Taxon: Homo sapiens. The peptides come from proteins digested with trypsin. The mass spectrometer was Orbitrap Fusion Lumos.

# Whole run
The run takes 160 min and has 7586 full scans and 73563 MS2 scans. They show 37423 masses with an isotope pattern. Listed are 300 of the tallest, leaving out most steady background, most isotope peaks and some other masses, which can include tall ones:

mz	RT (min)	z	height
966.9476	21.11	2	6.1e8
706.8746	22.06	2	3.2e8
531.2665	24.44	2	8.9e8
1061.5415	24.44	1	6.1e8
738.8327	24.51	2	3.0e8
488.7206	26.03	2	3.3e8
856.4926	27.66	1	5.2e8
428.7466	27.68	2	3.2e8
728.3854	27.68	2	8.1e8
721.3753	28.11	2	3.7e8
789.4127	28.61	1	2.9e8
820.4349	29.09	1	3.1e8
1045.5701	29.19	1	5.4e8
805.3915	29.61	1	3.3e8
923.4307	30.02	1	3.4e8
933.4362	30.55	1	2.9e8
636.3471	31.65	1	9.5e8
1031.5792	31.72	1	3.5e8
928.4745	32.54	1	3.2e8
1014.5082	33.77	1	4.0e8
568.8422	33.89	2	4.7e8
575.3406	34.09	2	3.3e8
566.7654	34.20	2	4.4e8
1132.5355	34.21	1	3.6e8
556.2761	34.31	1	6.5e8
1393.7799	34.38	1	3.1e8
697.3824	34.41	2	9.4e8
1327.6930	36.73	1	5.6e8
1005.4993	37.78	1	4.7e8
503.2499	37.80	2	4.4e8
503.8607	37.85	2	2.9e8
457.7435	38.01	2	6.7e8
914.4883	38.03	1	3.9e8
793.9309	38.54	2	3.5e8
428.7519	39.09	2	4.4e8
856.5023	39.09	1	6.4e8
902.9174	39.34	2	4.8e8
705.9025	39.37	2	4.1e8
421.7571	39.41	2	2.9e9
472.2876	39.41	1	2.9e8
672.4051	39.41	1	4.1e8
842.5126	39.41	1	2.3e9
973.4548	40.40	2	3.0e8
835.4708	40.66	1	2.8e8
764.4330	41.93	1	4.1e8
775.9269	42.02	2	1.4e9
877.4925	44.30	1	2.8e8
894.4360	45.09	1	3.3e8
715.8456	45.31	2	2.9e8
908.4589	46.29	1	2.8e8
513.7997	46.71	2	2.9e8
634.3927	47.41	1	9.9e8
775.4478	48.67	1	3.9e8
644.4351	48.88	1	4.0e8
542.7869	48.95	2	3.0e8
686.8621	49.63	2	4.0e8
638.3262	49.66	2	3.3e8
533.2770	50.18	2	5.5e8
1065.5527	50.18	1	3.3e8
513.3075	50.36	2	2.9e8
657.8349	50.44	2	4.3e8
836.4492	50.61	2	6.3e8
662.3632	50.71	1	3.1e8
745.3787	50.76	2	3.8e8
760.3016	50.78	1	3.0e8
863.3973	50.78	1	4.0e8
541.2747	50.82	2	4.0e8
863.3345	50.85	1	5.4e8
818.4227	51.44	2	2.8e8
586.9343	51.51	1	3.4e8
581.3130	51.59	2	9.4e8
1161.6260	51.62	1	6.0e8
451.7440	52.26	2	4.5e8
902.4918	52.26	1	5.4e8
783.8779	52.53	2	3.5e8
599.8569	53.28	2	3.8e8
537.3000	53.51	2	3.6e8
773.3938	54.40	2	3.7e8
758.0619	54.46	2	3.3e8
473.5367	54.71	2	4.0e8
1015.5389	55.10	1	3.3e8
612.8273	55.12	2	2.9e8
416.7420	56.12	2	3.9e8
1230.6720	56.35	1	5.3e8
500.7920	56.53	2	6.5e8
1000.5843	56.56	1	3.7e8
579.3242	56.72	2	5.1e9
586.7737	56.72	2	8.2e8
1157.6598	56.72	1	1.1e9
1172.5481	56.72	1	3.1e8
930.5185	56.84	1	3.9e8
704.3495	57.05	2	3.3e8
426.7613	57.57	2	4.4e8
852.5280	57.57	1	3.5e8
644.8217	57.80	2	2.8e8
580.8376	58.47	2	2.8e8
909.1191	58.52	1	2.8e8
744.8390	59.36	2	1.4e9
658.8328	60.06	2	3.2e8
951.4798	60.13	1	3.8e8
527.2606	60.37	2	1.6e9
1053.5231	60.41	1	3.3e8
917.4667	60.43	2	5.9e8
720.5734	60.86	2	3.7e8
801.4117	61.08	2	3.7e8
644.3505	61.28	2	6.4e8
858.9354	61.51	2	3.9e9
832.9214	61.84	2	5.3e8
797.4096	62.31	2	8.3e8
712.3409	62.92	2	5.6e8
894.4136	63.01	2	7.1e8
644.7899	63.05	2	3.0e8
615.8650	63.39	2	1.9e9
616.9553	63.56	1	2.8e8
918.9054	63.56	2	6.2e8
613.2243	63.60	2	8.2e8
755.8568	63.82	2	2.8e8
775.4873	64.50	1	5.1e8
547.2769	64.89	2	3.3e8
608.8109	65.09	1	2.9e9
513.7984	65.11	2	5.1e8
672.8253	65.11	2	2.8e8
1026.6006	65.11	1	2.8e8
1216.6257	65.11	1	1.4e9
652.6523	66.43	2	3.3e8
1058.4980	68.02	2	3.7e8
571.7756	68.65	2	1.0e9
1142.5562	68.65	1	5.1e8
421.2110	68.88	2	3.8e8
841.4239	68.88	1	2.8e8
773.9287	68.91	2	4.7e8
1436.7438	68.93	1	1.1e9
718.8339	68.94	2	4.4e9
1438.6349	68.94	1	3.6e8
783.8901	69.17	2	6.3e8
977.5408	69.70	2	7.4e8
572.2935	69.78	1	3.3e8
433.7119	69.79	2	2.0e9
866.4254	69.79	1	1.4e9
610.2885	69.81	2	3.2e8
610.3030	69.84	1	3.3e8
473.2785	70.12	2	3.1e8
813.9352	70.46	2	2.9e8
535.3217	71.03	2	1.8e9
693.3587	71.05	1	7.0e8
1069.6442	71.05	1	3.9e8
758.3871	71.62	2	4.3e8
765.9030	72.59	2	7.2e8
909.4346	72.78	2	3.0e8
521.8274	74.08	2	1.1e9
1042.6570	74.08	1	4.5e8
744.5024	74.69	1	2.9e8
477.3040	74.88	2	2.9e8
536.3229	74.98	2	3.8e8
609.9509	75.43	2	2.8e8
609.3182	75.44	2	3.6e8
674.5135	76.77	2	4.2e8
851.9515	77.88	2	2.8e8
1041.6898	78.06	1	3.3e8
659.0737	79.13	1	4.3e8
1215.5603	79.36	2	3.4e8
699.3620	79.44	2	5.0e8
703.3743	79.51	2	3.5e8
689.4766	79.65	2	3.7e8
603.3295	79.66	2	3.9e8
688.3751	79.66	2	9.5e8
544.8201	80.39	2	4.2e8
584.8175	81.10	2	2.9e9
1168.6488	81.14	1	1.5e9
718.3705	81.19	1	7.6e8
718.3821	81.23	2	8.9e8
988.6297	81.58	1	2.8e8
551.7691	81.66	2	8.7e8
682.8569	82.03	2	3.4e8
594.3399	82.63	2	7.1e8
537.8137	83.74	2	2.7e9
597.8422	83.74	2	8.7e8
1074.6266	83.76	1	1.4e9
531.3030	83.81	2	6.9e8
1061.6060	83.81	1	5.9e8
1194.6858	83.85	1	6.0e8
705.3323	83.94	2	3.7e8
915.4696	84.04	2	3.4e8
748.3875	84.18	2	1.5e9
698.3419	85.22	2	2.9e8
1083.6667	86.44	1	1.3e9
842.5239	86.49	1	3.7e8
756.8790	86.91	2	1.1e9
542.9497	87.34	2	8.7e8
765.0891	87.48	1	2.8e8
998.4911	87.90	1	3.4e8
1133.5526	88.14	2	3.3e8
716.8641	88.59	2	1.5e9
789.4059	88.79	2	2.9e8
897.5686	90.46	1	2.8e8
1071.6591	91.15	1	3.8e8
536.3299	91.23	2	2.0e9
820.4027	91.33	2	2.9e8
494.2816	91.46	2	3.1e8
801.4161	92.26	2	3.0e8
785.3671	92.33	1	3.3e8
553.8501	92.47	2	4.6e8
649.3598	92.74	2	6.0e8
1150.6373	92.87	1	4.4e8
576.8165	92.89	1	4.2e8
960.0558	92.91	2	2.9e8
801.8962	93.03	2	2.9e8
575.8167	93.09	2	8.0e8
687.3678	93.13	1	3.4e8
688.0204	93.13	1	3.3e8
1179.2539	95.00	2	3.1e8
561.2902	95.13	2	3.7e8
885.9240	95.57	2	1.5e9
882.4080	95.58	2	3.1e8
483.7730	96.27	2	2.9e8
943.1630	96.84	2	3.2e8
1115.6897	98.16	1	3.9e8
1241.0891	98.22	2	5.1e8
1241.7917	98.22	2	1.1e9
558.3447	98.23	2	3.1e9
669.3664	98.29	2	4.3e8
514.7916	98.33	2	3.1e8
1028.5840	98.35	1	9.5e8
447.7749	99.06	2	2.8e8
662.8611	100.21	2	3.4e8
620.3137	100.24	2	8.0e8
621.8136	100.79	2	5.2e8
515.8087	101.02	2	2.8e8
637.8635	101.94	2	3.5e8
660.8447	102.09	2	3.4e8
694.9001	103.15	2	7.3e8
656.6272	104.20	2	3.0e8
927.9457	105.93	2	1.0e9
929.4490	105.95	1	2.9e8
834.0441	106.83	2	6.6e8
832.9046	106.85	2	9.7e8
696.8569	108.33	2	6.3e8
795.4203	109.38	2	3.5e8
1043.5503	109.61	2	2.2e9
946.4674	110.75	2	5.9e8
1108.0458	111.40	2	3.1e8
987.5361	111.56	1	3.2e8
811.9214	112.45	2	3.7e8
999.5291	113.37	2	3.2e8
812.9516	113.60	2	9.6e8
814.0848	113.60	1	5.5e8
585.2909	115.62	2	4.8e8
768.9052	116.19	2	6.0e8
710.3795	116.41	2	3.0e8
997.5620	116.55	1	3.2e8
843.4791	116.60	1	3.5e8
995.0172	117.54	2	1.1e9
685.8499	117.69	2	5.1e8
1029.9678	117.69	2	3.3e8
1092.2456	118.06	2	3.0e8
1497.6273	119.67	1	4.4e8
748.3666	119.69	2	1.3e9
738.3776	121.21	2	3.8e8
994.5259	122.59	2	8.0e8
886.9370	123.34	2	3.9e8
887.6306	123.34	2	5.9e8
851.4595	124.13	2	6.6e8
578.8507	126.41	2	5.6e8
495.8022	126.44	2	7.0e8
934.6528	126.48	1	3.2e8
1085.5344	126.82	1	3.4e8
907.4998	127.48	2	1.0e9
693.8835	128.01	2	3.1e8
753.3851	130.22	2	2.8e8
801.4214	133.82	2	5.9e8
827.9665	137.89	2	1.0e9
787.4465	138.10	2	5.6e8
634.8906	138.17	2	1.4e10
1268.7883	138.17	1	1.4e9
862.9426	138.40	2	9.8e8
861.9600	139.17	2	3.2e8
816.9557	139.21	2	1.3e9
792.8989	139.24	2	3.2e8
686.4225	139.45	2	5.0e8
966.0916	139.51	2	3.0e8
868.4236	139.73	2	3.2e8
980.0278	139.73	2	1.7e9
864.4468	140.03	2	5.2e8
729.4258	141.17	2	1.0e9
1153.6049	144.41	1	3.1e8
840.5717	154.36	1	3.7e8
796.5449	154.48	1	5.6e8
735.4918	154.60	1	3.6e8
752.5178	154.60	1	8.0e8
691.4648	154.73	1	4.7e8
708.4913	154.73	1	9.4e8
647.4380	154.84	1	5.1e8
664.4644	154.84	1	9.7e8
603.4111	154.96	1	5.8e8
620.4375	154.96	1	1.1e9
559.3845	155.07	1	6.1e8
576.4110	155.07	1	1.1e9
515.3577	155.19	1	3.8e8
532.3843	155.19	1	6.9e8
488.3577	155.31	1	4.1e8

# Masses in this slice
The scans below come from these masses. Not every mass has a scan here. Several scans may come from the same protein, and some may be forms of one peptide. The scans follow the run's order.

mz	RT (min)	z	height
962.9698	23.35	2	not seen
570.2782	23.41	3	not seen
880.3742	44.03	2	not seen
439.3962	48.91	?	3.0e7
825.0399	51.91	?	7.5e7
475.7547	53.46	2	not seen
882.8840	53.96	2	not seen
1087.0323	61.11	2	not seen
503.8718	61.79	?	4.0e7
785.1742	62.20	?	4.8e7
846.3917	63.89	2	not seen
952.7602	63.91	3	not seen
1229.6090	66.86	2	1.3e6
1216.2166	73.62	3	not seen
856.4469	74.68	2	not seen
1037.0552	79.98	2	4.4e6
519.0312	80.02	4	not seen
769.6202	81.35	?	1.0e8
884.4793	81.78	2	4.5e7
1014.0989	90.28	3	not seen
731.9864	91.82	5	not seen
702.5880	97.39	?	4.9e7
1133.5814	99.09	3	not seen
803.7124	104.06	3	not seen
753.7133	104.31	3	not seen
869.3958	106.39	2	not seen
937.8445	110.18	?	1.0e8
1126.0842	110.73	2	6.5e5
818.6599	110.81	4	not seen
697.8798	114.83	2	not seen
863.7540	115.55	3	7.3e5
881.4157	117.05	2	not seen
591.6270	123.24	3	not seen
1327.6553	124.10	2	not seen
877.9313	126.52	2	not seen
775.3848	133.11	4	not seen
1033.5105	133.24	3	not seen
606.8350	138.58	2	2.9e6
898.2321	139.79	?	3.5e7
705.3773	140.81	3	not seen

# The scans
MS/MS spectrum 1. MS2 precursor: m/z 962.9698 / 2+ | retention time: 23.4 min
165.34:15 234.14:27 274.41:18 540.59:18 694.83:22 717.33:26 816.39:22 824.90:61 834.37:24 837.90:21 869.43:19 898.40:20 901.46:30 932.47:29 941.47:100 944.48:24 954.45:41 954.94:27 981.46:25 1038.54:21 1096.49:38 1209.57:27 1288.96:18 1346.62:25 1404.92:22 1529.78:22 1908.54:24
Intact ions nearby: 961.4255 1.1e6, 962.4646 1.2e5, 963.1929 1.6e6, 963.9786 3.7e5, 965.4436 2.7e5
Best match: SKEEQELHDIHSTRSK as its M+1 isotope, 30% / SKEEQ(deam)ELHDIHSTRSK, 20% / TDGAAPNVAPSDVGGGGGRNR, 5% / other, 45%
Source protein: Neuronal membrane glycoprotein M6-a (GPM6A, P51674), if the peptide is right
Peak identities under the best match: b9 = 1096.49, b10 = 1209.57, y2 = 234.14, b12++ = 717.33, b11 = 1346.62, b8 = 981.46

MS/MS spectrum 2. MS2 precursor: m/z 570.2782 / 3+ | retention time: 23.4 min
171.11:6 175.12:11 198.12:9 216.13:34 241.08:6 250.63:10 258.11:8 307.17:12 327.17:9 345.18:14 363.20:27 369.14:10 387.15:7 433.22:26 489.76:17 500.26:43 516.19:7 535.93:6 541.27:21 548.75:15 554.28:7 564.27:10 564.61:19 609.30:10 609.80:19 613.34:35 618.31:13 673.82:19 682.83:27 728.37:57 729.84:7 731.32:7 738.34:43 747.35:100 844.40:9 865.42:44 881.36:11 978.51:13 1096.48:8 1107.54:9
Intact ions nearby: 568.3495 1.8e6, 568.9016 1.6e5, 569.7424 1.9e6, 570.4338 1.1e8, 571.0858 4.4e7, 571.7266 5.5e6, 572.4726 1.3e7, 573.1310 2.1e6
Best match: SKEEQELHDIHSTR, 99%
Source protein: Neuronal membrane glycoprotein M6-a (GPM6A, P51674)
Peak identities: y12++ = 747.35, y6 = 728.37, y7 = 865.42, y12-H2O++ = 738.34, y4 = 500.26, y5 = 613.34, b2 = 216.13, y11++ = 682.83, y3 = 363.20, y7++ = 433.22, y13+++ = 541.27, y10-NH3++ = 609.80, b11++ = 673.82, prec-NH3+++ = 564.61, y8++ = 489.76, b9++ = 548.75, b3 = 345.18, y10++ = 618.31, y8 = 978.51, y5++ = 307.17, y1 = 175.12, internal EEQ-H2O = 369.14, y4++ = 250.63, y10-H2O++ = 609.30, prec-H2O+++ = 564.27, b7 = 844.40, y9 = 1107.54, b2-H2O = 198.12, b3-H2O = 327.17, internal EQ = 258.11, b9 = 1096.48, y9++ = 554.28, internal EEQE = 516.19, internal EEQ = 387.15, b6 = 731.32

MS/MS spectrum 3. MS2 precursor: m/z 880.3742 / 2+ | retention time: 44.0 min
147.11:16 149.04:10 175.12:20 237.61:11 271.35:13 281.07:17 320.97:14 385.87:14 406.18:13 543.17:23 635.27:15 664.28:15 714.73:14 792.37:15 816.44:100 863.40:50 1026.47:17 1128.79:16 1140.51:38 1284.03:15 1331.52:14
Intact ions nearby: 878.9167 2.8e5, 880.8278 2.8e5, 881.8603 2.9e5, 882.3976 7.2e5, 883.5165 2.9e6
Best match: MMDEINYAKEEAC(cam)R, 99%
Source protein: Stromal interaction molecule 2 (STIM2, Q9P246)
Peak identities: y7 = 863.40, y9 = 1140.51, y1 = 175.12, y8 = 1026.47, y5 = 664.28, y6 = 792.37, y3 = 406.18

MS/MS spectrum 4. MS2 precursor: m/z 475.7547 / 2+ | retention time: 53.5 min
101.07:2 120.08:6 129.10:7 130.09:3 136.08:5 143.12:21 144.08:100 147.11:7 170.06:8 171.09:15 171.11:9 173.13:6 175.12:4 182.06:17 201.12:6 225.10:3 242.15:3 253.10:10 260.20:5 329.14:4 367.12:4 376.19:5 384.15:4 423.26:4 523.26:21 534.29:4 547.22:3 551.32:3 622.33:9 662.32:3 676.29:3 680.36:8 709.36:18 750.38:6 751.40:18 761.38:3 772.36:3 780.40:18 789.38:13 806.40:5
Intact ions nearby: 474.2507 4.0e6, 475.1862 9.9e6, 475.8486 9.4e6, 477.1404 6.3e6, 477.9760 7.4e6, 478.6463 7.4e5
Best match: GLASVFSNR, 99%
Source protein: Acyl-coenzyme A thioesterase 11 (ACOT11, Q8WXI4)
Peak identities: y4 = 523.26, a2 = 143.12, y6 = 709.36, y7 = 780.40, y5 = 622.33, b2 = 171.11, immonium F = 120.08, y3 = 376.19, y1 = 175.12, b3 = 242.15

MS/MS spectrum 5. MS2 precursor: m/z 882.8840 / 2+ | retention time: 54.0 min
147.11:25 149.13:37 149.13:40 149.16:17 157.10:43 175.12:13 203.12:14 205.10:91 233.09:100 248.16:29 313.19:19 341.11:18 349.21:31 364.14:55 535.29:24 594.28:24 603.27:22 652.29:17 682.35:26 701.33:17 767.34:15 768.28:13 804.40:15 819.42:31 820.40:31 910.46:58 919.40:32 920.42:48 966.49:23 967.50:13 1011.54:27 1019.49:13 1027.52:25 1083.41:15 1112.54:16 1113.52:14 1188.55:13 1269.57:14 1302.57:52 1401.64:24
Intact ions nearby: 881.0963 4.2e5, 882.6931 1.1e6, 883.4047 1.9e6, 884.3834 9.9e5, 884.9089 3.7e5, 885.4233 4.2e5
Best match: TMMVN(deam)C(cam)HAHFWTTK, 99%
Source protein: Retinol dehydrogenase 10 (RDH10, Q8IZV5)
Peak identities: b2 = 233.09, a2 = 205.10, b3 = 364.14, y10 = 1302.57, y6 = 819.42, y3 = 349.21, y2 = 248.16, y5 = 682.35, y8 = 1027.52, y1 = 147.11, y9++ = 594.28, y11 = 1401.64, y4 = 535.29, y11++ = 701.33, b9 = 1083.41

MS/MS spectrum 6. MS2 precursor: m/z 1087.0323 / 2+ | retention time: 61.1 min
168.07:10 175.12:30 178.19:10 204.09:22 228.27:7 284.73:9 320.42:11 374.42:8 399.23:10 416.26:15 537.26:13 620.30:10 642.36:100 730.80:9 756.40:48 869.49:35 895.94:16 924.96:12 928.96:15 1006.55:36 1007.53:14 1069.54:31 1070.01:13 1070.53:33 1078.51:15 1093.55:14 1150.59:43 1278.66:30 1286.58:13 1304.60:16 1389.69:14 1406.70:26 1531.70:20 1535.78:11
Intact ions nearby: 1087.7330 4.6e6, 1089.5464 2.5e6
Best match: (pyro)-QTLGPGTEQQGSHLNPEQLR, 99%
Source protein: Alanine--tRNA ligase, mitochondrial (AARS2, Q5JTZ9)
Peak identities: y5 = 642.36, y6 = 756.40, y10 = 1150.59, y8 = 1006.55, y7 = 869.49, y11 = 1278.66, y1 = 175.12, y12 = 1406.70, b15 = 1531.70, b13 = 1304.60, y16++ = 895.94, y3 = 416.26, prec-NH3++ = 1078.51, y12-NH3 = 1389.69, y9 = 1093.55, b13-H2O = 1286.58, b6 = 537.26, y13 = 1535.78, y3-NH3 = 399.23, b7-H2O = 620.30

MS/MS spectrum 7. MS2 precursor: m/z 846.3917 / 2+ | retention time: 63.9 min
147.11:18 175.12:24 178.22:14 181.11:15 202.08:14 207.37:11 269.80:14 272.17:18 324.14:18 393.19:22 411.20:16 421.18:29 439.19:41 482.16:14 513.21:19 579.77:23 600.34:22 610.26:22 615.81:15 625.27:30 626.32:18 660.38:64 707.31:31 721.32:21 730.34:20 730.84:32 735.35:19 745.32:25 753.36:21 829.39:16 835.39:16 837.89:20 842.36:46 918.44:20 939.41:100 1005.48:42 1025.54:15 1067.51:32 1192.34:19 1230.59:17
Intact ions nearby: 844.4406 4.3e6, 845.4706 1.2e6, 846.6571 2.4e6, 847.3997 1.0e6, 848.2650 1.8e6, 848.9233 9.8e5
Best match: ETAHWKPPPWNDVD, 99%
Source protein: NADH dehydrogenase [ubiquinone] iron-sulfur protein 2, mitochondrial (NDUFS2, O75306)
Peak identities: y8 = 939.41, y7 = 842.36, b4 = 439.19, b12++ isotope = 730.84, y9 = 1067.51, internal PPPWND = 707.31, b5 = 625.27, b4-H2O = 421.18, y6 = 745.32, internal PPWND = 610.26, b6 = 753.36, b12-H2O++ = 721.32, b12++ = 730.34, prec-NH3++ = 837.89, b6-H2O = 735.35, internal PWND = 513.21, internal HW = 324.14, b10 = 1230.59, a4 = 411.20, b10++ = 615.81

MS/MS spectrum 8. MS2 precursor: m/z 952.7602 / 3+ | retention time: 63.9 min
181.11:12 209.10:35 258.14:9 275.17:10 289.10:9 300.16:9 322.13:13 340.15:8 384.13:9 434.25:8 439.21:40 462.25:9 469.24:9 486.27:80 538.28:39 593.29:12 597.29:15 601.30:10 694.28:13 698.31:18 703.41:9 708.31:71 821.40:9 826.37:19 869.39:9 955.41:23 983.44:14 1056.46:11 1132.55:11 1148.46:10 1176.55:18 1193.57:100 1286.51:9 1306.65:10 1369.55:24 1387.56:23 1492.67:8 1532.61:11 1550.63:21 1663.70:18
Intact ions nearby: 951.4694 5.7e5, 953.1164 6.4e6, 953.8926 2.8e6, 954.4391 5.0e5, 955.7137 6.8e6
Best match: unassigned

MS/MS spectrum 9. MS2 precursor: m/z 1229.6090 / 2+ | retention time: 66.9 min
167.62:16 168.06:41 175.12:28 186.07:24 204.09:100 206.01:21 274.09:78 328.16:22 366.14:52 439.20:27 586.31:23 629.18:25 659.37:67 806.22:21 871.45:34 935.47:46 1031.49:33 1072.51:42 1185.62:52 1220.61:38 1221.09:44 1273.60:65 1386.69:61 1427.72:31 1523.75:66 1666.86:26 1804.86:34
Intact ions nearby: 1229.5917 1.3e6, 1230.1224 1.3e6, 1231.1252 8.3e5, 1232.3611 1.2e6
Best match: VNNAGVVSGHHLLEC(cam)PDELIER, 90%
Source protein: Retinol dehydrogenase 10 (RDH10, Q8IZV5)
Peak identities: y5 = 659.37, y12 = 1523.75, y10 = 1273.60, y11 = 1386.69, b12 = 1185.62, b10 = 935.47, prec-NH3++ = 1221.09, b11 = 1072.51, prec-H2O++ = 1220.61, y7 = 871.45, y15 = 1804.86, y8 = 1031.49, b14 = 1427.72, y1 = 175.12, b5-NH3 = 439.20, b3 = 328.16

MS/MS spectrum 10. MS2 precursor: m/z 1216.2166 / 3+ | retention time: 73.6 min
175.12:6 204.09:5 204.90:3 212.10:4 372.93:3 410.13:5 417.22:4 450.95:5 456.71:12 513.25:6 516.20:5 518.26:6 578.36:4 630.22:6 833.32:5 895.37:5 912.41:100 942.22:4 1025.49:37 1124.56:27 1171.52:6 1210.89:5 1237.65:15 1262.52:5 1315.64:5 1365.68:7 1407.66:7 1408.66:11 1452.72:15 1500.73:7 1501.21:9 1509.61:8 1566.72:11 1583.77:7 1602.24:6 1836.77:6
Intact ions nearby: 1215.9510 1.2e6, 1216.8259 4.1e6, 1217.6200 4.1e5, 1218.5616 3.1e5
Best match: AGNDSAMADGEGYRNPTEVQMSQLVLPC(cam)HTNQR, 90%
Source protein: Acyl-coenzyme A thioesterase 11 (ACOT11, Q8WXI4)
Peak identities: y7 = 912.41, y8 = 1025.49, y9 = 1124.56, y10 = 1237.65, y12 = 1452.72, y7++ = 456.71, y13-NH3 = 1566.72, b15 = 1509.61, y13 = 1583.77, y24++ = 1407.66, y11 = 1365.68, y26++ = 1500.73, y8++ = 513.25, b7-NH3 = 630.22, y1 = 175.12, b18 = 1836.77, y4 = 518.26, b6 = 516.20, b9 = 833.32, y7-NH3 = 895.37, y3 = 417.22, internal NP = 212.10

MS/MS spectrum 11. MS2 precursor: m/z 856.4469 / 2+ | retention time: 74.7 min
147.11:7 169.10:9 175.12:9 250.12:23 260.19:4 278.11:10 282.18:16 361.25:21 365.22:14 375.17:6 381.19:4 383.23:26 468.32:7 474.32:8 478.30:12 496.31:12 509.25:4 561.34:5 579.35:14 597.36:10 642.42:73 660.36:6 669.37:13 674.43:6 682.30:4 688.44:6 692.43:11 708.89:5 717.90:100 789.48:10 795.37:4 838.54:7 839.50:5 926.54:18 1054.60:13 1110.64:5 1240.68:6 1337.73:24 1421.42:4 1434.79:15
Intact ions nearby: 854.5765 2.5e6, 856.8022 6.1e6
Best match: NYPPWQHTTLSVLR, 99%
Source protein: Leucine--tRNA ligase, cytoplasmic (LARS1, Q9P2J5)
Peak identities: y12++ = 717.90, y11 = 1337.73, a2 = 250.12, y8 = 926.54, y12 = 1434.79, y11++ = 669.37, y9 = 1054.60, y7 = 789.48, b2 = 278.11, y1 = 175.12, b3 = 375.17, y10 = 1240.68, y11-H2O++ = 660.36, y6 = 688.44, y12-H2O++ = 708.89, internal PPW = 381.19

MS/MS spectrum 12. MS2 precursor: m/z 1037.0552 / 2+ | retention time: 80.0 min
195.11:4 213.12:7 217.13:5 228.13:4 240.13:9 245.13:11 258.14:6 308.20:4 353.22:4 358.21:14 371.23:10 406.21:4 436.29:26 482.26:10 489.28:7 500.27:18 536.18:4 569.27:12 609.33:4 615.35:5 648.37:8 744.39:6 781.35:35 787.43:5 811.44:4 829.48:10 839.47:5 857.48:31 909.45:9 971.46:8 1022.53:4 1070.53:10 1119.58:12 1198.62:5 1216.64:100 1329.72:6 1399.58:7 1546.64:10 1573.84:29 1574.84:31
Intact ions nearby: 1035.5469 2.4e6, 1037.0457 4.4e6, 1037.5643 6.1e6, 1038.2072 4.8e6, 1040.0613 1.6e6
Best match: KEIEPFLPPLKPDYC(cam)VK, 99%
Source protein: Retinol dehydrogenase 10 (RDH10, Q8IZV5)
Peak identities: y10 = 1216.64, y6 = 781.35, b7 = 857.48, y13 isotope = 1574.84, y13 = 1573.84, internal PPLK = 436.29, b4 = 500.27, internal PFL = 358.21, y9 = 1119.58, y4 = 569.27, internal PF = 245.13, b4-H2O = 482.26, b3 = 371.23, a7 = 829.48, b2-H2O = 240.13, y7 = 909.45, internal PPLKPD = 648.37, b6 = 744.39, y11 = 1329.72, b2 = 258.14, y10-H2O = 1198.62, b7-H2O = 839.47, internal PF-CO = 217.13, y13++ = 787.43, internal PP = 195.11, b3-H2O = 353.22, y3 = 406.21, internal LPP = 308.20, y8 = 1022.53, internal PDYC(cam) = 536.18

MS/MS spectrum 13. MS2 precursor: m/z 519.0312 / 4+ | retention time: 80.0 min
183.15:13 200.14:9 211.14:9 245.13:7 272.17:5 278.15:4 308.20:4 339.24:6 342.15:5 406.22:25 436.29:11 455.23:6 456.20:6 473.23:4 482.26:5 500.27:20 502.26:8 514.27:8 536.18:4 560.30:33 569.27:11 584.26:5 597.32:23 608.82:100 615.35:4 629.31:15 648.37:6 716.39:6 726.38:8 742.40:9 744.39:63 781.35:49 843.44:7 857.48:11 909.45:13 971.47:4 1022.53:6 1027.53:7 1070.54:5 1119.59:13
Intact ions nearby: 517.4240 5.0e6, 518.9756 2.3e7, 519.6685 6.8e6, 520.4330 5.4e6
Same neutral mass as scan 12, at another charge and at about the same time. Recurring here: scan 12's b6, b7, y3, y4, y6, y7, y8 and y9.
Best match: KEIEPFLPPLKPDYC(cam)VK, 99%
Source protein: Retinol dehydrogenase 10 (RDH10, Q8IZV5)
Peak identities: y10++ = 608.82, b6 = 744.39, y6 = 781.35, y9++ = 560.30, y3 = 406.22, b5 = 597.32, b4 = 500.27, internal LP-CO = 183.15, y9 = 1119.59, y7 = 909.45, b7 = 857.48, y4 = 569.27, internal PPLK = 436.29, internal LP = 211.14, b6-H2O = 726.38, y14-NH3++ = 843.44, internal PF = 245.13, a6 = 716.39, internal PPLKPD = 648.37, y8 = 1022.53, internal PLK = 339.24, y7++ = 455.23, b4-H2O = 482.26, internal LPP = 308.20, internal PDYC(cam) = 536.18
Likely interfering peptide: HGFNQQTLGFFMK/3 at m/z 518.92, with y2 = 278.15, b3 = 342.15, b4 = 456.20, b5 = 584.26, y5 = 629.31, y6 = 742.40

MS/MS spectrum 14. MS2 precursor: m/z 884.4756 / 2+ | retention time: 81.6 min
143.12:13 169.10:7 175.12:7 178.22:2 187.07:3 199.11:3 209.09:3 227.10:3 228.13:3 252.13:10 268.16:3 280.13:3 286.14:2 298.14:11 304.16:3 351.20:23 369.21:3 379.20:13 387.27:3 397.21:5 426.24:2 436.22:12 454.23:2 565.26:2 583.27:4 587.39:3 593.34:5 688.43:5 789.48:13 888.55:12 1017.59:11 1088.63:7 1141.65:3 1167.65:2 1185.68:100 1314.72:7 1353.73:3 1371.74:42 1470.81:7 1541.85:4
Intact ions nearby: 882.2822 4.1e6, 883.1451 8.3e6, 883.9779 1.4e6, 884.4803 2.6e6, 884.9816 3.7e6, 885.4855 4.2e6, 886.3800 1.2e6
Best match: EPAVGEPAEVTTTVLVR, 99%
Source protein: Intercellular adhesion molecule 1 (ICAM1, P05362)
Peak identities: y11 = 1185.68, y13 = 1371.74, b4-H2O = 379.20, y7 = 789.48, y8 = 888.55, b5-H2O = 436.22, y9 = 1017.59, b3 = 298.14, y12 = 1314.72, y1 = 175.12, internal PA = 169.10, y10 = 1088.63, y14 = 1470.81, b4 = 397.21, y11++ = 593.34, y6 = 688.43, b6 = 583.27, y15 = 1541.85, y13-H2O = 1353.73, y5 = 587.39, internal PAV = 268.16, a2 = 199.11, internal AVG = 228.13, a4 = 369.21, b2-H2O = 209.09, internal GE = 187.07, y3 = 387.27, b2 = 227.10, b3-H2O = 280.13, b5 = 454.23, b6-H2O = 565.26, internal VGE = 286.14

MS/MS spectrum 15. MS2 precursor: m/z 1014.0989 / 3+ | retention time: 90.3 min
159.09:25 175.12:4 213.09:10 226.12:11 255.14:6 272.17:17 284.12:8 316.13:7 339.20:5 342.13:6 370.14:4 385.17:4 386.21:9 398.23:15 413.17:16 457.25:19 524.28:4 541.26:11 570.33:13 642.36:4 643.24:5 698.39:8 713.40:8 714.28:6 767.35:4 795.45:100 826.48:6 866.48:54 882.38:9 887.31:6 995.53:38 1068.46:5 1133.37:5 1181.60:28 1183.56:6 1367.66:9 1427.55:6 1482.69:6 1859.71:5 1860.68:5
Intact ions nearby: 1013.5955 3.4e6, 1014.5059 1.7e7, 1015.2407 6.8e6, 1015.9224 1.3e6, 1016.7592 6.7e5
Best match: EDDSKDN(-nh3)DSESDYMFMAPGAGAIPKNPR, 25% / other, 75%
Source protein: Insulin receptor substrate 4 (IRS4, O14654), if the peptide is right
Peak identities: y2 = 272.17, y3 = 386.21, y2-NH3 = 255.14, y1 = 175.12

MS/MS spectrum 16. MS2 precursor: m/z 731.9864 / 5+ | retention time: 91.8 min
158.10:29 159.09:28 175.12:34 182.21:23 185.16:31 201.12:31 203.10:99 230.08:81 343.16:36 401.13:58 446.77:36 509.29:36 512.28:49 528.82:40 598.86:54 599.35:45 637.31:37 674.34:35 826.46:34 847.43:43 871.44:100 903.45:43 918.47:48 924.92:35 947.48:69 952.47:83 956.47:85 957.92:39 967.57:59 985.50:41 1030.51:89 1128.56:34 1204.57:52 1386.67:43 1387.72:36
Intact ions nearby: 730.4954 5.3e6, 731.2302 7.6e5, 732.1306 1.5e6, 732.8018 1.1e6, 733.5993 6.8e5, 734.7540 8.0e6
Best match: VRKEVGEVSVLVNNAGVVSGHHLLEC(cam)PDELIER as its M+2 isotope, 90%
Source protein: Retinol dehydrogenase 10 (RDH10, Q8IZV5)
Peak identities: y7 = 871.44, y18++ = 1030.51, y16++ = 952.47, b11++ = 598.86, y11 = 1386.67, y10++ = 637.31, b16++ = 826.46, y1 = 175.12, y1-NH3 = 158.10

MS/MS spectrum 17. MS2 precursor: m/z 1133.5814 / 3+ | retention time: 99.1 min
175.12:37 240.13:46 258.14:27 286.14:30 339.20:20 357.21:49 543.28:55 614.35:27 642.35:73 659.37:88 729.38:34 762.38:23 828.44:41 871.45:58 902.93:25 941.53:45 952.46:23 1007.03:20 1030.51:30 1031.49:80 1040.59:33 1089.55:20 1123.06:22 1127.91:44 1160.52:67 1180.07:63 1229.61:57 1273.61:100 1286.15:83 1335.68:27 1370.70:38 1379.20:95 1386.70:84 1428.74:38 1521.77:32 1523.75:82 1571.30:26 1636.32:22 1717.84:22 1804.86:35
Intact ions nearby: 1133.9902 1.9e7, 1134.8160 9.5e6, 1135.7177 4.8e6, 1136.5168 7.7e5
Against scan 9, the neutral mass is about 940.52 Da heavier. The peaks in common include scan 9's y1, y5, y7, y8, y10, y11, y12 and y15.
Best match: KEVGEVSVLVNNAGVVSGHHLLEC(cam)PDELIER, 98%
Source protein: Retinol dehydrogenase 10 (RDH10, Q8IZV5)
Peak identities: y10 = 1273.61, y25++ = 1379.20, y5 = 659.37, y11 = 1386.70, y23++ = 1286.15, y12 = 1523.75, y8 = 1031.49, b6 = 642.35, y9 = 1160.52, y21++ = 1180.07, y7 = 871.45, y22++ = 1229.61, b5 = 543.28, b3 = 357.21, b2-H2O = 240.13, b9 = 941.53, prec-NH3+++ = 1127.91, b8 = 828.44, y26++ = 1428.74, b26++ = 1370.70, y1 = 175.12, y15 = 1804.86, b7 = 729.38, b10 = 1040.59, y28++ = 1521.77, y18++ = 1030.51, internal EVG = 286.14, a6 = 614.35, y24++ = 1335.68, b2 = 258.14, y29++ = 1571.30, y15++ = 902.93, y12++ = 762.38, y16++ = 952.46, y14 = 1717.84, y20++ = 1123.06, b3-H2O = 339.20, b20++ = 1007.03

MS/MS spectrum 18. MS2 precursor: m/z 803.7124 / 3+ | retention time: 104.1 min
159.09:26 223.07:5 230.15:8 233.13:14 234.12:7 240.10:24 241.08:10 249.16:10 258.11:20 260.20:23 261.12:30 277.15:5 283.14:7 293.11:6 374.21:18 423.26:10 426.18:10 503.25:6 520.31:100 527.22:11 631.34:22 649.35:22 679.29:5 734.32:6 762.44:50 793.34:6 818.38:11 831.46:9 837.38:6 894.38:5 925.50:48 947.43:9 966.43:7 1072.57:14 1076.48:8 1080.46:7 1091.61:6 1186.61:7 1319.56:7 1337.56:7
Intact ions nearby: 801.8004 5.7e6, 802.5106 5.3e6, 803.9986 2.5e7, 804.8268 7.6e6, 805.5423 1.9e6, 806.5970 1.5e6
Best match: EQWTKYEEENFYLEPYLK, 99%
Source protein: Cytochrome b-c1 complex subunit 7 (UQCRB, P14927)
Peak identities: y4 = 520.31, y6 = 762.44, y7 = 925.50, internal PY = 261.12, immonium W = 159.09, b2-H2O = 240.10, y2 = 260.20, y5-H2O = 631.34, y5 = 649.35, b2 = 258.11, internal PYL = 374.21, internal PY-CO = 233.13, y8 = 1072.57, b4-H2O = 527.22, b6-H2O = 818.38, internal YL-CO = 249.16, b3-H2O = 426.18, b2-NH3 = 241.08, y3 = 423.26, b7-H2O = 947.43, b8-H2O = 1076.48, internal TK = 230.15, b10 = 1337.56, y9 = 1186.61, b10-H2O = 1319.56, internal YE = 293.11, internal YLEP = 503.25, internal YL = 277.15

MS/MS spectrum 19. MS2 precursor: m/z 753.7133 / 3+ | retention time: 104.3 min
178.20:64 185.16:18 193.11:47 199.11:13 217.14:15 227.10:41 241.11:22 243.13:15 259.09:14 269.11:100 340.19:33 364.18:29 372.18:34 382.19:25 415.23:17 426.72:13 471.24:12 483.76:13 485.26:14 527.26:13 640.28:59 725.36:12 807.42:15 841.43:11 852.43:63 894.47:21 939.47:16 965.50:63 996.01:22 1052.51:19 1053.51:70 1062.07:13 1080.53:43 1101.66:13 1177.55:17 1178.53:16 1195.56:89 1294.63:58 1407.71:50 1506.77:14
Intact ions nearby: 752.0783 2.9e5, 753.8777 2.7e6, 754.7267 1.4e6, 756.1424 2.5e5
Best match: HMIEEIVLVDDASERDFLK, 99%
Source protein: Polypeptide N-acetylgalactosaminyltransferase 1 (GALNT1, Q10472)
Peak identities: b2 = 269.11, y10 = 1195.56, b7 = 852.43, b8 = 965.50, b5 = 640.28, b11 = 1294.63, y12 = 1407.71, y9 = 1080.53, internal IEE = 372.18, b3-H2O = 364.18, b3 = 382.19, a2 = 241.11, y17++ = 996.01, y7 = 894.47, y10-H2O = 1177.55, y10-NH3 = 1178.53, y16++ = 939.47, internal IE = 243.13, y6 = 807.42, internal IEEI = 485.26, y13 = 1506.77, internal EE = 259.09, b7++ = 426.72, internal EEIV = 471.24

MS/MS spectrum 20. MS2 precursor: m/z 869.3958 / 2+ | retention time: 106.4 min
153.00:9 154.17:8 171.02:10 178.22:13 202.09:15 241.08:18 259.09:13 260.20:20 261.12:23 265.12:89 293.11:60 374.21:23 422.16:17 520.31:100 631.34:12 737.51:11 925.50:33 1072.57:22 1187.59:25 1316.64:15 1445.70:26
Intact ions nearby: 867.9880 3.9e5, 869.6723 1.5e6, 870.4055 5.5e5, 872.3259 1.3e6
Relative to scan 18, the neutral mass is about 671.34 Da lighter. Recurring here: that scan's y2, y4, y7 and y8.
Best match: YEEEN(deam)FYLEPYLK, 99%
Source protein: Cytochrome b-c1 complex subunit 7 (UQCRB, P14927)
Peak identities: y4 = 520.31, a2 = 265.12, b2 = 293.11, y7 = 925.50, y11 = 1445.70, y9 = 1187.59, internal PY = 261.12, internal PYL = 374.21, y8 = 1072.57, y2 = 260.20, internal EE-H2O = 241.08, b3 = 422.16, y10 = 1316.64, internal EE = 259.09, y5-H2O = 631.34

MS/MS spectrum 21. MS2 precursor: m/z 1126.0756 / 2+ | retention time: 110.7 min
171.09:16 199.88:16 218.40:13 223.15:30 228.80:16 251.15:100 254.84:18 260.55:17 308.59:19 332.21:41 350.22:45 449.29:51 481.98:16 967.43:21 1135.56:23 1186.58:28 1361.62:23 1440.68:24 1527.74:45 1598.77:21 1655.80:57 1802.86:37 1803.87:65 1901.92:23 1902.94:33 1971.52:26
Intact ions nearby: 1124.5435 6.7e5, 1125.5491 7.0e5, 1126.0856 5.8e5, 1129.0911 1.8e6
Best match: HLVVFGASGFTGQFVTEEVAR, 90%
Source protein: Saccharopine dehydrogenase-like oxidoreductase (SCCPDH, Q8NBX0)
Peak identities: b2 = 251.15, y17 isotope = 1803.87, y16 = 1655.80, b4 = 449.29, b3 = 350.22, y14 = 1527.74, b3-H2O = 332.21, y17 = 1802.86, y18 isotope = 1902.94, a2 = 223.15, y18 = 1901.92, y10 = 1135.56, y15 = 1598.77

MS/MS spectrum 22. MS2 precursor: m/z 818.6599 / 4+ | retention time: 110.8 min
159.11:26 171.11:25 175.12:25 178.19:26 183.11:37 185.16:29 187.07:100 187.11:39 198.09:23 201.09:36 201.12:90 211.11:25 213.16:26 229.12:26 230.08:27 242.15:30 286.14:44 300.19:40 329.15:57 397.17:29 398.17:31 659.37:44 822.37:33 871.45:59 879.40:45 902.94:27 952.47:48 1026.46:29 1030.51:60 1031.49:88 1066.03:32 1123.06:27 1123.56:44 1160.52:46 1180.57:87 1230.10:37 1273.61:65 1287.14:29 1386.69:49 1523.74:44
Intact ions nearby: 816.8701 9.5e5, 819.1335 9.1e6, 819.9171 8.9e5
Against scan 17, this peptide measures about 127.11 Da lighter. Recurring here: scan 17's y7, y9, y10, y11, y12, y15++, y16++ and y18++.
Best match: EVGEVSVLVN(deam)NAGVVSGHHLLEC(cam)PDELIER, 60% / EVGEVSVLVNN(deam)AGVVSGHHLLEC(cam)PDELIER, 35%
Source protein: Retinol dehydrogenase 10 (RDH10, Q8IZV5)
Peak identities under the best match: internal GE = 187.07, a2 = 201.12, y21++ = 1180.57, y10 = 1273.61, y18++ = 1030.51, y7 = 871.45, internal VN(deam)N = 329.15, y11 = 1386.69, y16++ = 952.47, y9 = 1160.52, b11-H2O = 1123.56, y12 = 1523.74, y5 = 659.37, b3 = 286.14, internal SVL = 300.19, internal VS = 187.11, y22++ = 1230.10, y19++ = 1066.03, internal VL-CO = 185.16, b4-H2O = 397.17, y15++ = 902.94, internal N(deam)N = 230.08, b2 = 229.12, internal VL = 213.16, internal VS-CO = 159.11, b2-H2O = 211.11, y1 = 175.12

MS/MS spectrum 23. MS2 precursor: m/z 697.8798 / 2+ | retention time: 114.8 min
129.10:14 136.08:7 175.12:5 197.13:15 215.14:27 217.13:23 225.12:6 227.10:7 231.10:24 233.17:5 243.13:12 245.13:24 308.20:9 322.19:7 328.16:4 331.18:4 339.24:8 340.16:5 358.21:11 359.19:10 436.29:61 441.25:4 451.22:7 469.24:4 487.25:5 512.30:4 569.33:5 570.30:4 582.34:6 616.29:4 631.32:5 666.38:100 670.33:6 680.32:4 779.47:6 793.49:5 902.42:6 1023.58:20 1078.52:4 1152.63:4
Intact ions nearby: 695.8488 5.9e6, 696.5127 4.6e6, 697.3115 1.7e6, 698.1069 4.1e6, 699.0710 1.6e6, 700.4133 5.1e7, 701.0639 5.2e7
Best match: EIEPFLPPLKPD, 99%
Source protein: Retinol dehydrogenase 10 (RDH10, Q8IZV5)
Peak identities: y6 = 666.38, internal PPLK = 436.29, a2 = 215.14, internal PF = 245.13, y2 = 231.10, internal PF-CO = 217.13, y9 = 1023.58, b2 = 243.13, internal PFL = 358.21, y3 = 359.19, internal LPP = 308.20, internal PLK = 339.24, b4-H2O = 451.22, internal EP = 227.10, b2-H2O = 225.12, y7 = 779.47, internal IEPF = 487.25, y5 = 569.33, b5 = 616.29, y10 = 1152.63, y9++ = 512.30

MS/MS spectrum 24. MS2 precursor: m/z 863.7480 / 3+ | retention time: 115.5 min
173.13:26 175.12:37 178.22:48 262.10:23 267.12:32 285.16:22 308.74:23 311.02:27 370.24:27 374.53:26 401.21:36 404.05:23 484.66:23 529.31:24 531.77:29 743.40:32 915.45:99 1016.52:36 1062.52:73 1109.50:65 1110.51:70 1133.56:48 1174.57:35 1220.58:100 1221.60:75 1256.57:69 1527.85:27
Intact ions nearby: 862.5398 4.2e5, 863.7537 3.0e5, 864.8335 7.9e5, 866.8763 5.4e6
Best match: VANILHDDC(cam)AFLSAFGDVS(fo)KPER, 85% / other, 15%
Source protein: Endoplasmic reticulum resident protein 44 (ERP44, Q9BS26)
Peak identities: y11 = 1220.58, y8 = 915.45, y9 = 1062.52, b10 isotope = 1110.51, b11 = 1256.57, b10 = 1109.50, y10 = 1133.56, y1 = 175.12, y3 = 401.21, y6 = 743.40, y9++ = 531.77, y4 = 529.31, b3 = 285.16

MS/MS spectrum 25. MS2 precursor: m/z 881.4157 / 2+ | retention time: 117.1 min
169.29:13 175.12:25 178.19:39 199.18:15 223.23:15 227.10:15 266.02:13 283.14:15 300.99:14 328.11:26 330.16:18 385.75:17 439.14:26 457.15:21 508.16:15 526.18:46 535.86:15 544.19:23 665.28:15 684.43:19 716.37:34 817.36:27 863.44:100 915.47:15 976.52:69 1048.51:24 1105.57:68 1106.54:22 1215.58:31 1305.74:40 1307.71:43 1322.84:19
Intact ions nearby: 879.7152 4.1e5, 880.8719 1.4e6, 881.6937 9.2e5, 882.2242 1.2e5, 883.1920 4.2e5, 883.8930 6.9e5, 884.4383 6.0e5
Best match: (pyro)-EDTESLEIFQNEVAR, 70% / other, 30%
Source protein: Endoplasmic reticulum resident protein 44 (ERP44, Q9BS26), if the peptide is right
Peak identities: y7 = 863.44, y8 = 976.52, y9 = 1105.57, b5-H2O = 526.18, y6 = 716.37, b4-H2O = 439.14, b3 = 328.11, y1 = 175.12, b5 = 544.19, b4 = 457.15, internal ESL = 330.16

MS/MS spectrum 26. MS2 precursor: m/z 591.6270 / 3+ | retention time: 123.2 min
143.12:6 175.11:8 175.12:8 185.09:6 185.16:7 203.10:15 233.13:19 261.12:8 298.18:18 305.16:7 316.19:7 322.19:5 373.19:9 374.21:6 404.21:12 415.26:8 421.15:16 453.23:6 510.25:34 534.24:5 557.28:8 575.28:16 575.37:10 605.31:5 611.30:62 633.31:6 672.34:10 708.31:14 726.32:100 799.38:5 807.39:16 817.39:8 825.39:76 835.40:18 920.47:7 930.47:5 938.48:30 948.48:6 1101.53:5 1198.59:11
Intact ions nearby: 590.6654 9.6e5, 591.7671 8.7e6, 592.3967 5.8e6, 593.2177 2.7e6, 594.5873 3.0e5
Best match: TTLVC(cam)PYLVDTGMFR, 99%
Source protein: Retinol dehydrogenase 10 (RDH10, Q8IZV5)
Peak identities: y6 = 726.32, y7 = 825.39, y5 = 611.30, y4 = 510.25, y8 = 938.48, internal PY-CO = 233.13, b7 = 835.40, b3-H2O = 298.18, internal C(cam)PY = 421.15, y7-H2O = 807.39, b5 = 575.28, b2 = 203.10, y6-H2O = 708.31, y10 = 1198.59, b6 = 672.34, internal LVC(cam) = 373.19, b4 = 415.26, a2 = 175.11, internal PY = 261.12, b5-H2O = 557.28, y1 = 175.12, b7-H2O = 817.39, y8-H2O = 920.47, y2-NH3 = 305.16, b3 = 316.19, internal PYL = 374.21, b8 = 948.48, b2-H2O = 185.09, y3 = 453.23, b8-H2O = 930.47, y2 = 322.19, y9 = 1101.53, internal C(cam)PYL = 534.24

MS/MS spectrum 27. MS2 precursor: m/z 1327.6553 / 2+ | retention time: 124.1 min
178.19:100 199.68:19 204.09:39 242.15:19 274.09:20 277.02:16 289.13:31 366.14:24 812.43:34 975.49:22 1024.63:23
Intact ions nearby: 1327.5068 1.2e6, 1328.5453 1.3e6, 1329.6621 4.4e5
Best match: LQC(cam)KPFSWYLENIYPDSQIPR, 60% / other, 40%
Source protein: Polypeptide N-acetylgalactosaminyltransferase 1 (GALNT1, Q10472), if the peptide is right
Peak identities: y7 = 812.43, y8 = 975.49, b2 = 242.15

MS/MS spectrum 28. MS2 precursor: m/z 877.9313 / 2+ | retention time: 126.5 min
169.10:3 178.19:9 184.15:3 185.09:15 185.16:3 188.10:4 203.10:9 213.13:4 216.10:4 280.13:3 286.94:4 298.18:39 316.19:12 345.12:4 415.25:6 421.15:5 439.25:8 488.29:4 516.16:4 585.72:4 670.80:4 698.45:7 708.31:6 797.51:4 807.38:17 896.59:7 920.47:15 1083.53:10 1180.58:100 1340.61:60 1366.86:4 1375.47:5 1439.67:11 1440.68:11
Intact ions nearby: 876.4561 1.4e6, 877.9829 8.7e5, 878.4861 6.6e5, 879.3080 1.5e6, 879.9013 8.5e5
Relative to scan 26, the neutral mass is about 18.01 Da lighter. Recurring here: scan 26's b2, b3 and b4. Moved by the same mass: scan 26's y6 to 708.31, y7 to 807.38, y8 to 920.47, y9 to 1083.53, y10 to 1180.58.
Best match: TTLVC(cam)PYLVD(-h2o)TGMFR, 60% / TTLVC(cam)PYLVDT(-h2o)GMFR, 25% / other, 15%
Source protein: Retinol dehydrogenase 10 (RDH10, Q8IZV5)
Peak identities under the best match: y10 = 1180.58, y11 = 1340.61, b3-H2O = 298.18, y7 = 807.38, y8 = 920.47, b2-H2O = 185.09, b3 = 316.19, y12 isotope = 1440.68, y12 = 1439.67, y9 = 1083.53, b2 = 203.10, b4 = 415.25, y6 = 708.31, internal C(cam)PY = 421.15, y11++ = 670.80

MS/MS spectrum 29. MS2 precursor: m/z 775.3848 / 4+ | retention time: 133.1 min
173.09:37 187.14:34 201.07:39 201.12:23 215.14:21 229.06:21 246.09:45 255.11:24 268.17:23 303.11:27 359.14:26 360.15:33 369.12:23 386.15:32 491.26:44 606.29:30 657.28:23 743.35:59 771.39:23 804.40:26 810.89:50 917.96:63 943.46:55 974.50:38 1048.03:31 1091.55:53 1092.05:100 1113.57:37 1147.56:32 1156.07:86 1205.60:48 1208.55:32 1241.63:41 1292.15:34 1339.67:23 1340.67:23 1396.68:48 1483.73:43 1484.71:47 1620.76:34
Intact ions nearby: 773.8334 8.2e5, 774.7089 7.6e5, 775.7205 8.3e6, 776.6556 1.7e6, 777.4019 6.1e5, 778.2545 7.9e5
Best match: MNGTLTAVESFLTIHSGPEGLSIHDGTWK, 99%
Source protein: Saccharopine dehydrogenase-like oxidoreductase (SCCPDH, Q8NBX0)
Peak identities: y20++ isotope = 1092.05, y21++ = 1156.07, y17++ = 917.96, y6 = 743.35, y8 = 943.46, y20++ = 1091.55, y15++ = 810.89, y22++ = 1205.60, y13 = 1396.68, b2 = 246.09, y4 = 491.26, y14 = 1483.73, y18++ = 974.50, internal TA = 173.09, y10 = 1113.57, y15 = 1620.76, internal TL-CO = 187.14, b4-H2O = 386.15, y21-NH3++ = 1147.56, y19++ = 1048.03, y5 = 606.29, b3 = 303.11, y12 isotope = 1340.67, y12 = 1339.67, internal LS = 201.12, internal TL = 215.14, b2-NH3 = 229.06

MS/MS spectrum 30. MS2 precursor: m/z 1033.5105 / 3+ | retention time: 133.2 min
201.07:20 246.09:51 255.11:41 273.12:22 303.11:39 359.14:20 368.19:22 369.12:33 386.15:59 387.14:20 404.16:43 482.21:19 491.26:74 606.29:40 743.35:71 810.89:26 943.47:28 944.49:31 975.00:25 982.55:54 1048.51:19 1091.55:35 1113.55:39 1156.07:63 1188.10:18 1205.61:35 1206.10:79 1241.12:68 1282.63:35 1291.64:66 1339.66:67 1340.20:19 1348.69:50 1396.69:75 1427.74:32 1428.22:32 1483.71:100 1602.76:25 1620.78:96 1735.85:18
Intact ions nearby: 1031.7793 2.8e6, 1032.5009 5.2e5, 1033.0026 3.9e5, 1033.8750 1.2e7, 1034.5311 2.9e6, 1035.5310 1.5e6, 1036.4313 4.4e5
The same neutral mass as scan 29, at another charge and at about the same time. Shared peaks include scan 29's y12, y13, y14, y15, y15++, y20++, y21++ and y22++.
Best match: MNGTLTAVESFLTIHSGPEGLSIHDGTWK, 99%
Source protein: Saccharopine dehydrogenase-like oxidoreductase (SCCPDH, Q8NBX0)
Peak identities: y14 = 1483.71, y15 = 1620.78, y22++ isotope = 1206.10, y13 = 1396.69, y4 = 491.26, y6 = 743.35, y23++ = 1241.12, y12 = 1339.66, y24++ = 1291.64, y21++ = 1156.07, b4-H2O = 386.15, b2 = 246.09, b4 = 404.16, internal NGT-H2O = 255.11, y5 = 606.29, y10 = 1113.55, b3 = 303.11, y20++ = 1091.55, y24-H2O++ = 1282.63, y22++ = 1205.61, y8 = 943.47, y15++ = 810.89, y15-H2O = 1602.76, internal NGT = 273.12, b4-NH3 = 387.14

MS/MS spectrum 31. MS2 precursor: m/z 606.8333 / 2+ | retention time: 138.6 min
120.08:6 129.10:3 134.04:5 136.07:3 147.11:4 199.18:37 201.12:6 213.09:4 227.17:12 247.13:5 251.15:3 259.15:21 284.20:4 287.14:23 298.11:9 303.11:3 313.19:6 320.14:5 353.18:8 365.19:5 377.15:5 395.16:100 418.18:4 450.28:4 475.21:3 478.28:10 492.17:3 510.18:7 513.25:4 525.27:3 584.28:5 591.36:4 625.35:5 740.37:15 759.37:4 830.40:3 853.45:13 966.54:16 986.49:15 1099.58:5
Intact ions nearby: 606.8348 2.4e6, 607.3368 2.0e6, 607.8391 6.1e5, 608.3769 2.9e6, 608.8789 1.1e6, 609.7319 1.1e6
Best match: LLGVAHLFDLD, 99%
Source protein: Hormone-sensitive lipase (LIPE, Q05469)
Peak identities: a2 = 199.18, b9 = 966.54, y9 = 986.49, b2 = 227.17, immonium F = 120.08, internal GVAH = 365.19, y2 = 247.13, y1 = 134.04, y10 = 1099.58, b6 = 591.36, b3 = 284.20, internal HLFD = 513.25, y7 = 830.40

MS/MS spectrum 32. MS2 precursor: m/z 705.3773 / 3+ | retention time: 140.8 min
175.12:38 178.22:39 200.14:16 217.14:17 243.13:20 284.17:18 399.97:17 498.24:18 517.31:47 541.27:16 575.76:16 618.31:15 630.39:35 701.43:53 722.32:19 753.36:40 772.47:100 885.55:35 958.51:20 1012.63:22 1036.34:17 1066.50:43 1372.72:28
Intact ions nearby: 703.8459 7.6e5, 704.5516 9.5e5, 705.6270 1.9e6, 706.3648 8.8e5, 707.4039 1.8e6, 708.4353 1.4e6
Best match: TSHNLAELEAYLAALTQLR, 99%
Source protein: Hormone-sensitive lipase (LIPE, Q05469)
Peak identities: y7 = 772.47, y6 = 701.43, y4 = 517.31, b10 = 1066.50, b7 = 753.36, y1 = 175.12, y5 = 630.39, y8 = 885.55, internal EL = 243.13, b9++ = 498.24

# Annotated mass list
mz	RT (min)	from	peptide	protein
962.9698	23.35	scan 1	SKEEQELHDIHSTRSK as its M+1 isotope (only a guess)	GPM6A, if the peptide is right
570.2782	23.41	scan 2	SKEEQELHDIHSTR	GPM6A
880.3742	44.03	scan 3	MMDEINYAKEEAC(cam)R	STIM2
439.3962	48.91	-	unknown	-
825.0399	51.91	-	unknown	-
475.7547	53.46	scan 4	GLASVFSNR	ACOT11
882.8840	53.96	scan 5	TMMVN(deam)C(cam)HAHFWTTK	RDH10
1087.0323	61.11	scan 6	(pyro)-QTLGPGTEQQGSHLNPEQLR	AARS2
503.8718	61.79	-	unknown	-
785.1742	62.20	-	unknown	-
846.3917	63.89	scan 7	ETAHWKPPPWNDVD	NDUFS2
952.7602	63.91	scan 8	unknown	-
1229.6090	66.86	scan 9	VNNAGVVSGHHLLEC(cam)PDELIER	RDH10
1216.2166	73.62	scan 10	AGNDSAMADGEGYRNPTEVQMSQLVLPC(cam)HTNQR	ACOT11
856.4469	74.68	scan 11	NYPPWQHTTLSVLR	LARS1
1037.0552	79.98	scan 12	KEIEPFLPPLKPDYC(cam)VK	RDH10
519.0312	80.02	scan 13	KEIEPFLPPLKPDYC(cam)VK	RDH10
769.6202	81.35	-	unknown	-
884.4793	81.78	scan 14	EPAVGEPAEVTTTVLVR	ICAM1
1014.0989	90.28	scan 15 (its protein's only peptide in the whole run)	EDDSKDN(-nh3)DSESDYMFMAPGAGAIPKNPR (only a guess)	IRS4, if the peptide is right (rests on one peptide)
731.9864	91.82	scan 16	VRKEVGEVSVLVNNAGVVSGHHLLEC(cam)PDELIER as its M+2 isotope	RDH10
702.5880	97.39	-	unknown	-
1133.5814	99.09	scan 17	KEVGEVSVLVNNAGVVSGHHLLEC(cam)PDELIER	RDH10
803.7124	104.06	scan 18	EQWTKYEEENFYLEPYLK	UQCRB
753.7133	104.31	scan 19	HMIEEIVLVDDASERDFLK	GALNT1
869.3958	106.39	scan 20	YEEEN(deam)FYLEPYLK	UQCRB
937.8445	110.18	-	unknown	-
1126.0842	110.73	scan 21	HLVVFGASGFTGQFVTEEVAR	SCCPDH
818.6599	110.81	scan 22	EVGEVSVLVN(deam)NAGVVSGHHLLEC(cam)PDELIER (site uncertain)	RDH10
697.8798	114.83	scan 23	EIEPFLPPLKPD	RDH10
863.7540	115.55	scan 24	VANILHDDC(cam)AFLSAFGDVS(fo)KPER	ERP44
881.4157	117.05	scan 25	(pyro)-EDTESLEIFQNEVAR (uncertain)	ERP44, if the peptide is right
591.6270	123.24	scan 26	TTLVC(cam)PYLVDTGMFR	RDH10
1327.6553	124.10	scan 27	LQC(cam)KPFSWYLENIYPDSQIPR (uncertain)	GALNT1, if the peptide is right
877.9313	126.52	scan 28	TTLVC(cam)PYLVD(-h2o)TGMFR (site uncertain)	RDH10
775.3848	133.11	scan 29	MNGTLTAVESFLTIHSGPEGLSIHDGTWK	SCCPDH
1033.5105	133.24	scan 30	MNGTLTAVESFLTIHSGPEGLSIHDGTWK	SCCPDH
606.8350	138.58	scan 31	LLGVAHLFDLD	LIPE
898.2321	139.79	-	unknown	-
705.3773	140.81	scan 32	TSHNLAELEAYLAALTQLR	LIPE

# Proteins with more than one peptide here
- Scans 4 and 10: 2 peptides of Acyl-coenzyme A thioesterase 11 (ACOT11, Q8WXI4). These scans cover residues 12-20 and 29-61 of its 607 residues.
- Scans 5, 9, 12, 13, 16, 17, 22, 23, 26 and 28: 8 peptides of Retinol dehydrogenase 10 (RDH10, Q8IZV5). These scans cover residues 132-178, 238-252 and 258-274 of its 341 residues.
- Scans 18 and 20: 2 peptides of Cytochrome b-c1 complex subunit 7 (UQCRB, P14927). These scans cover residues 79-96 of its 111 residues.
- Scans 21, 29 and 30: 2 peptides of Saccharopine dehydrogenase-like oxidoreductase (SCCPDH, Q8NBX0). These scans cover residues 9-29 and 170-198 of its 429 residues.
- Scans 31 and 32: 2 peptides of Hormone-sensitive lipase (LIPE, Q05469). These scans cover residues 355-365 and 405-423 of its 1076 residues.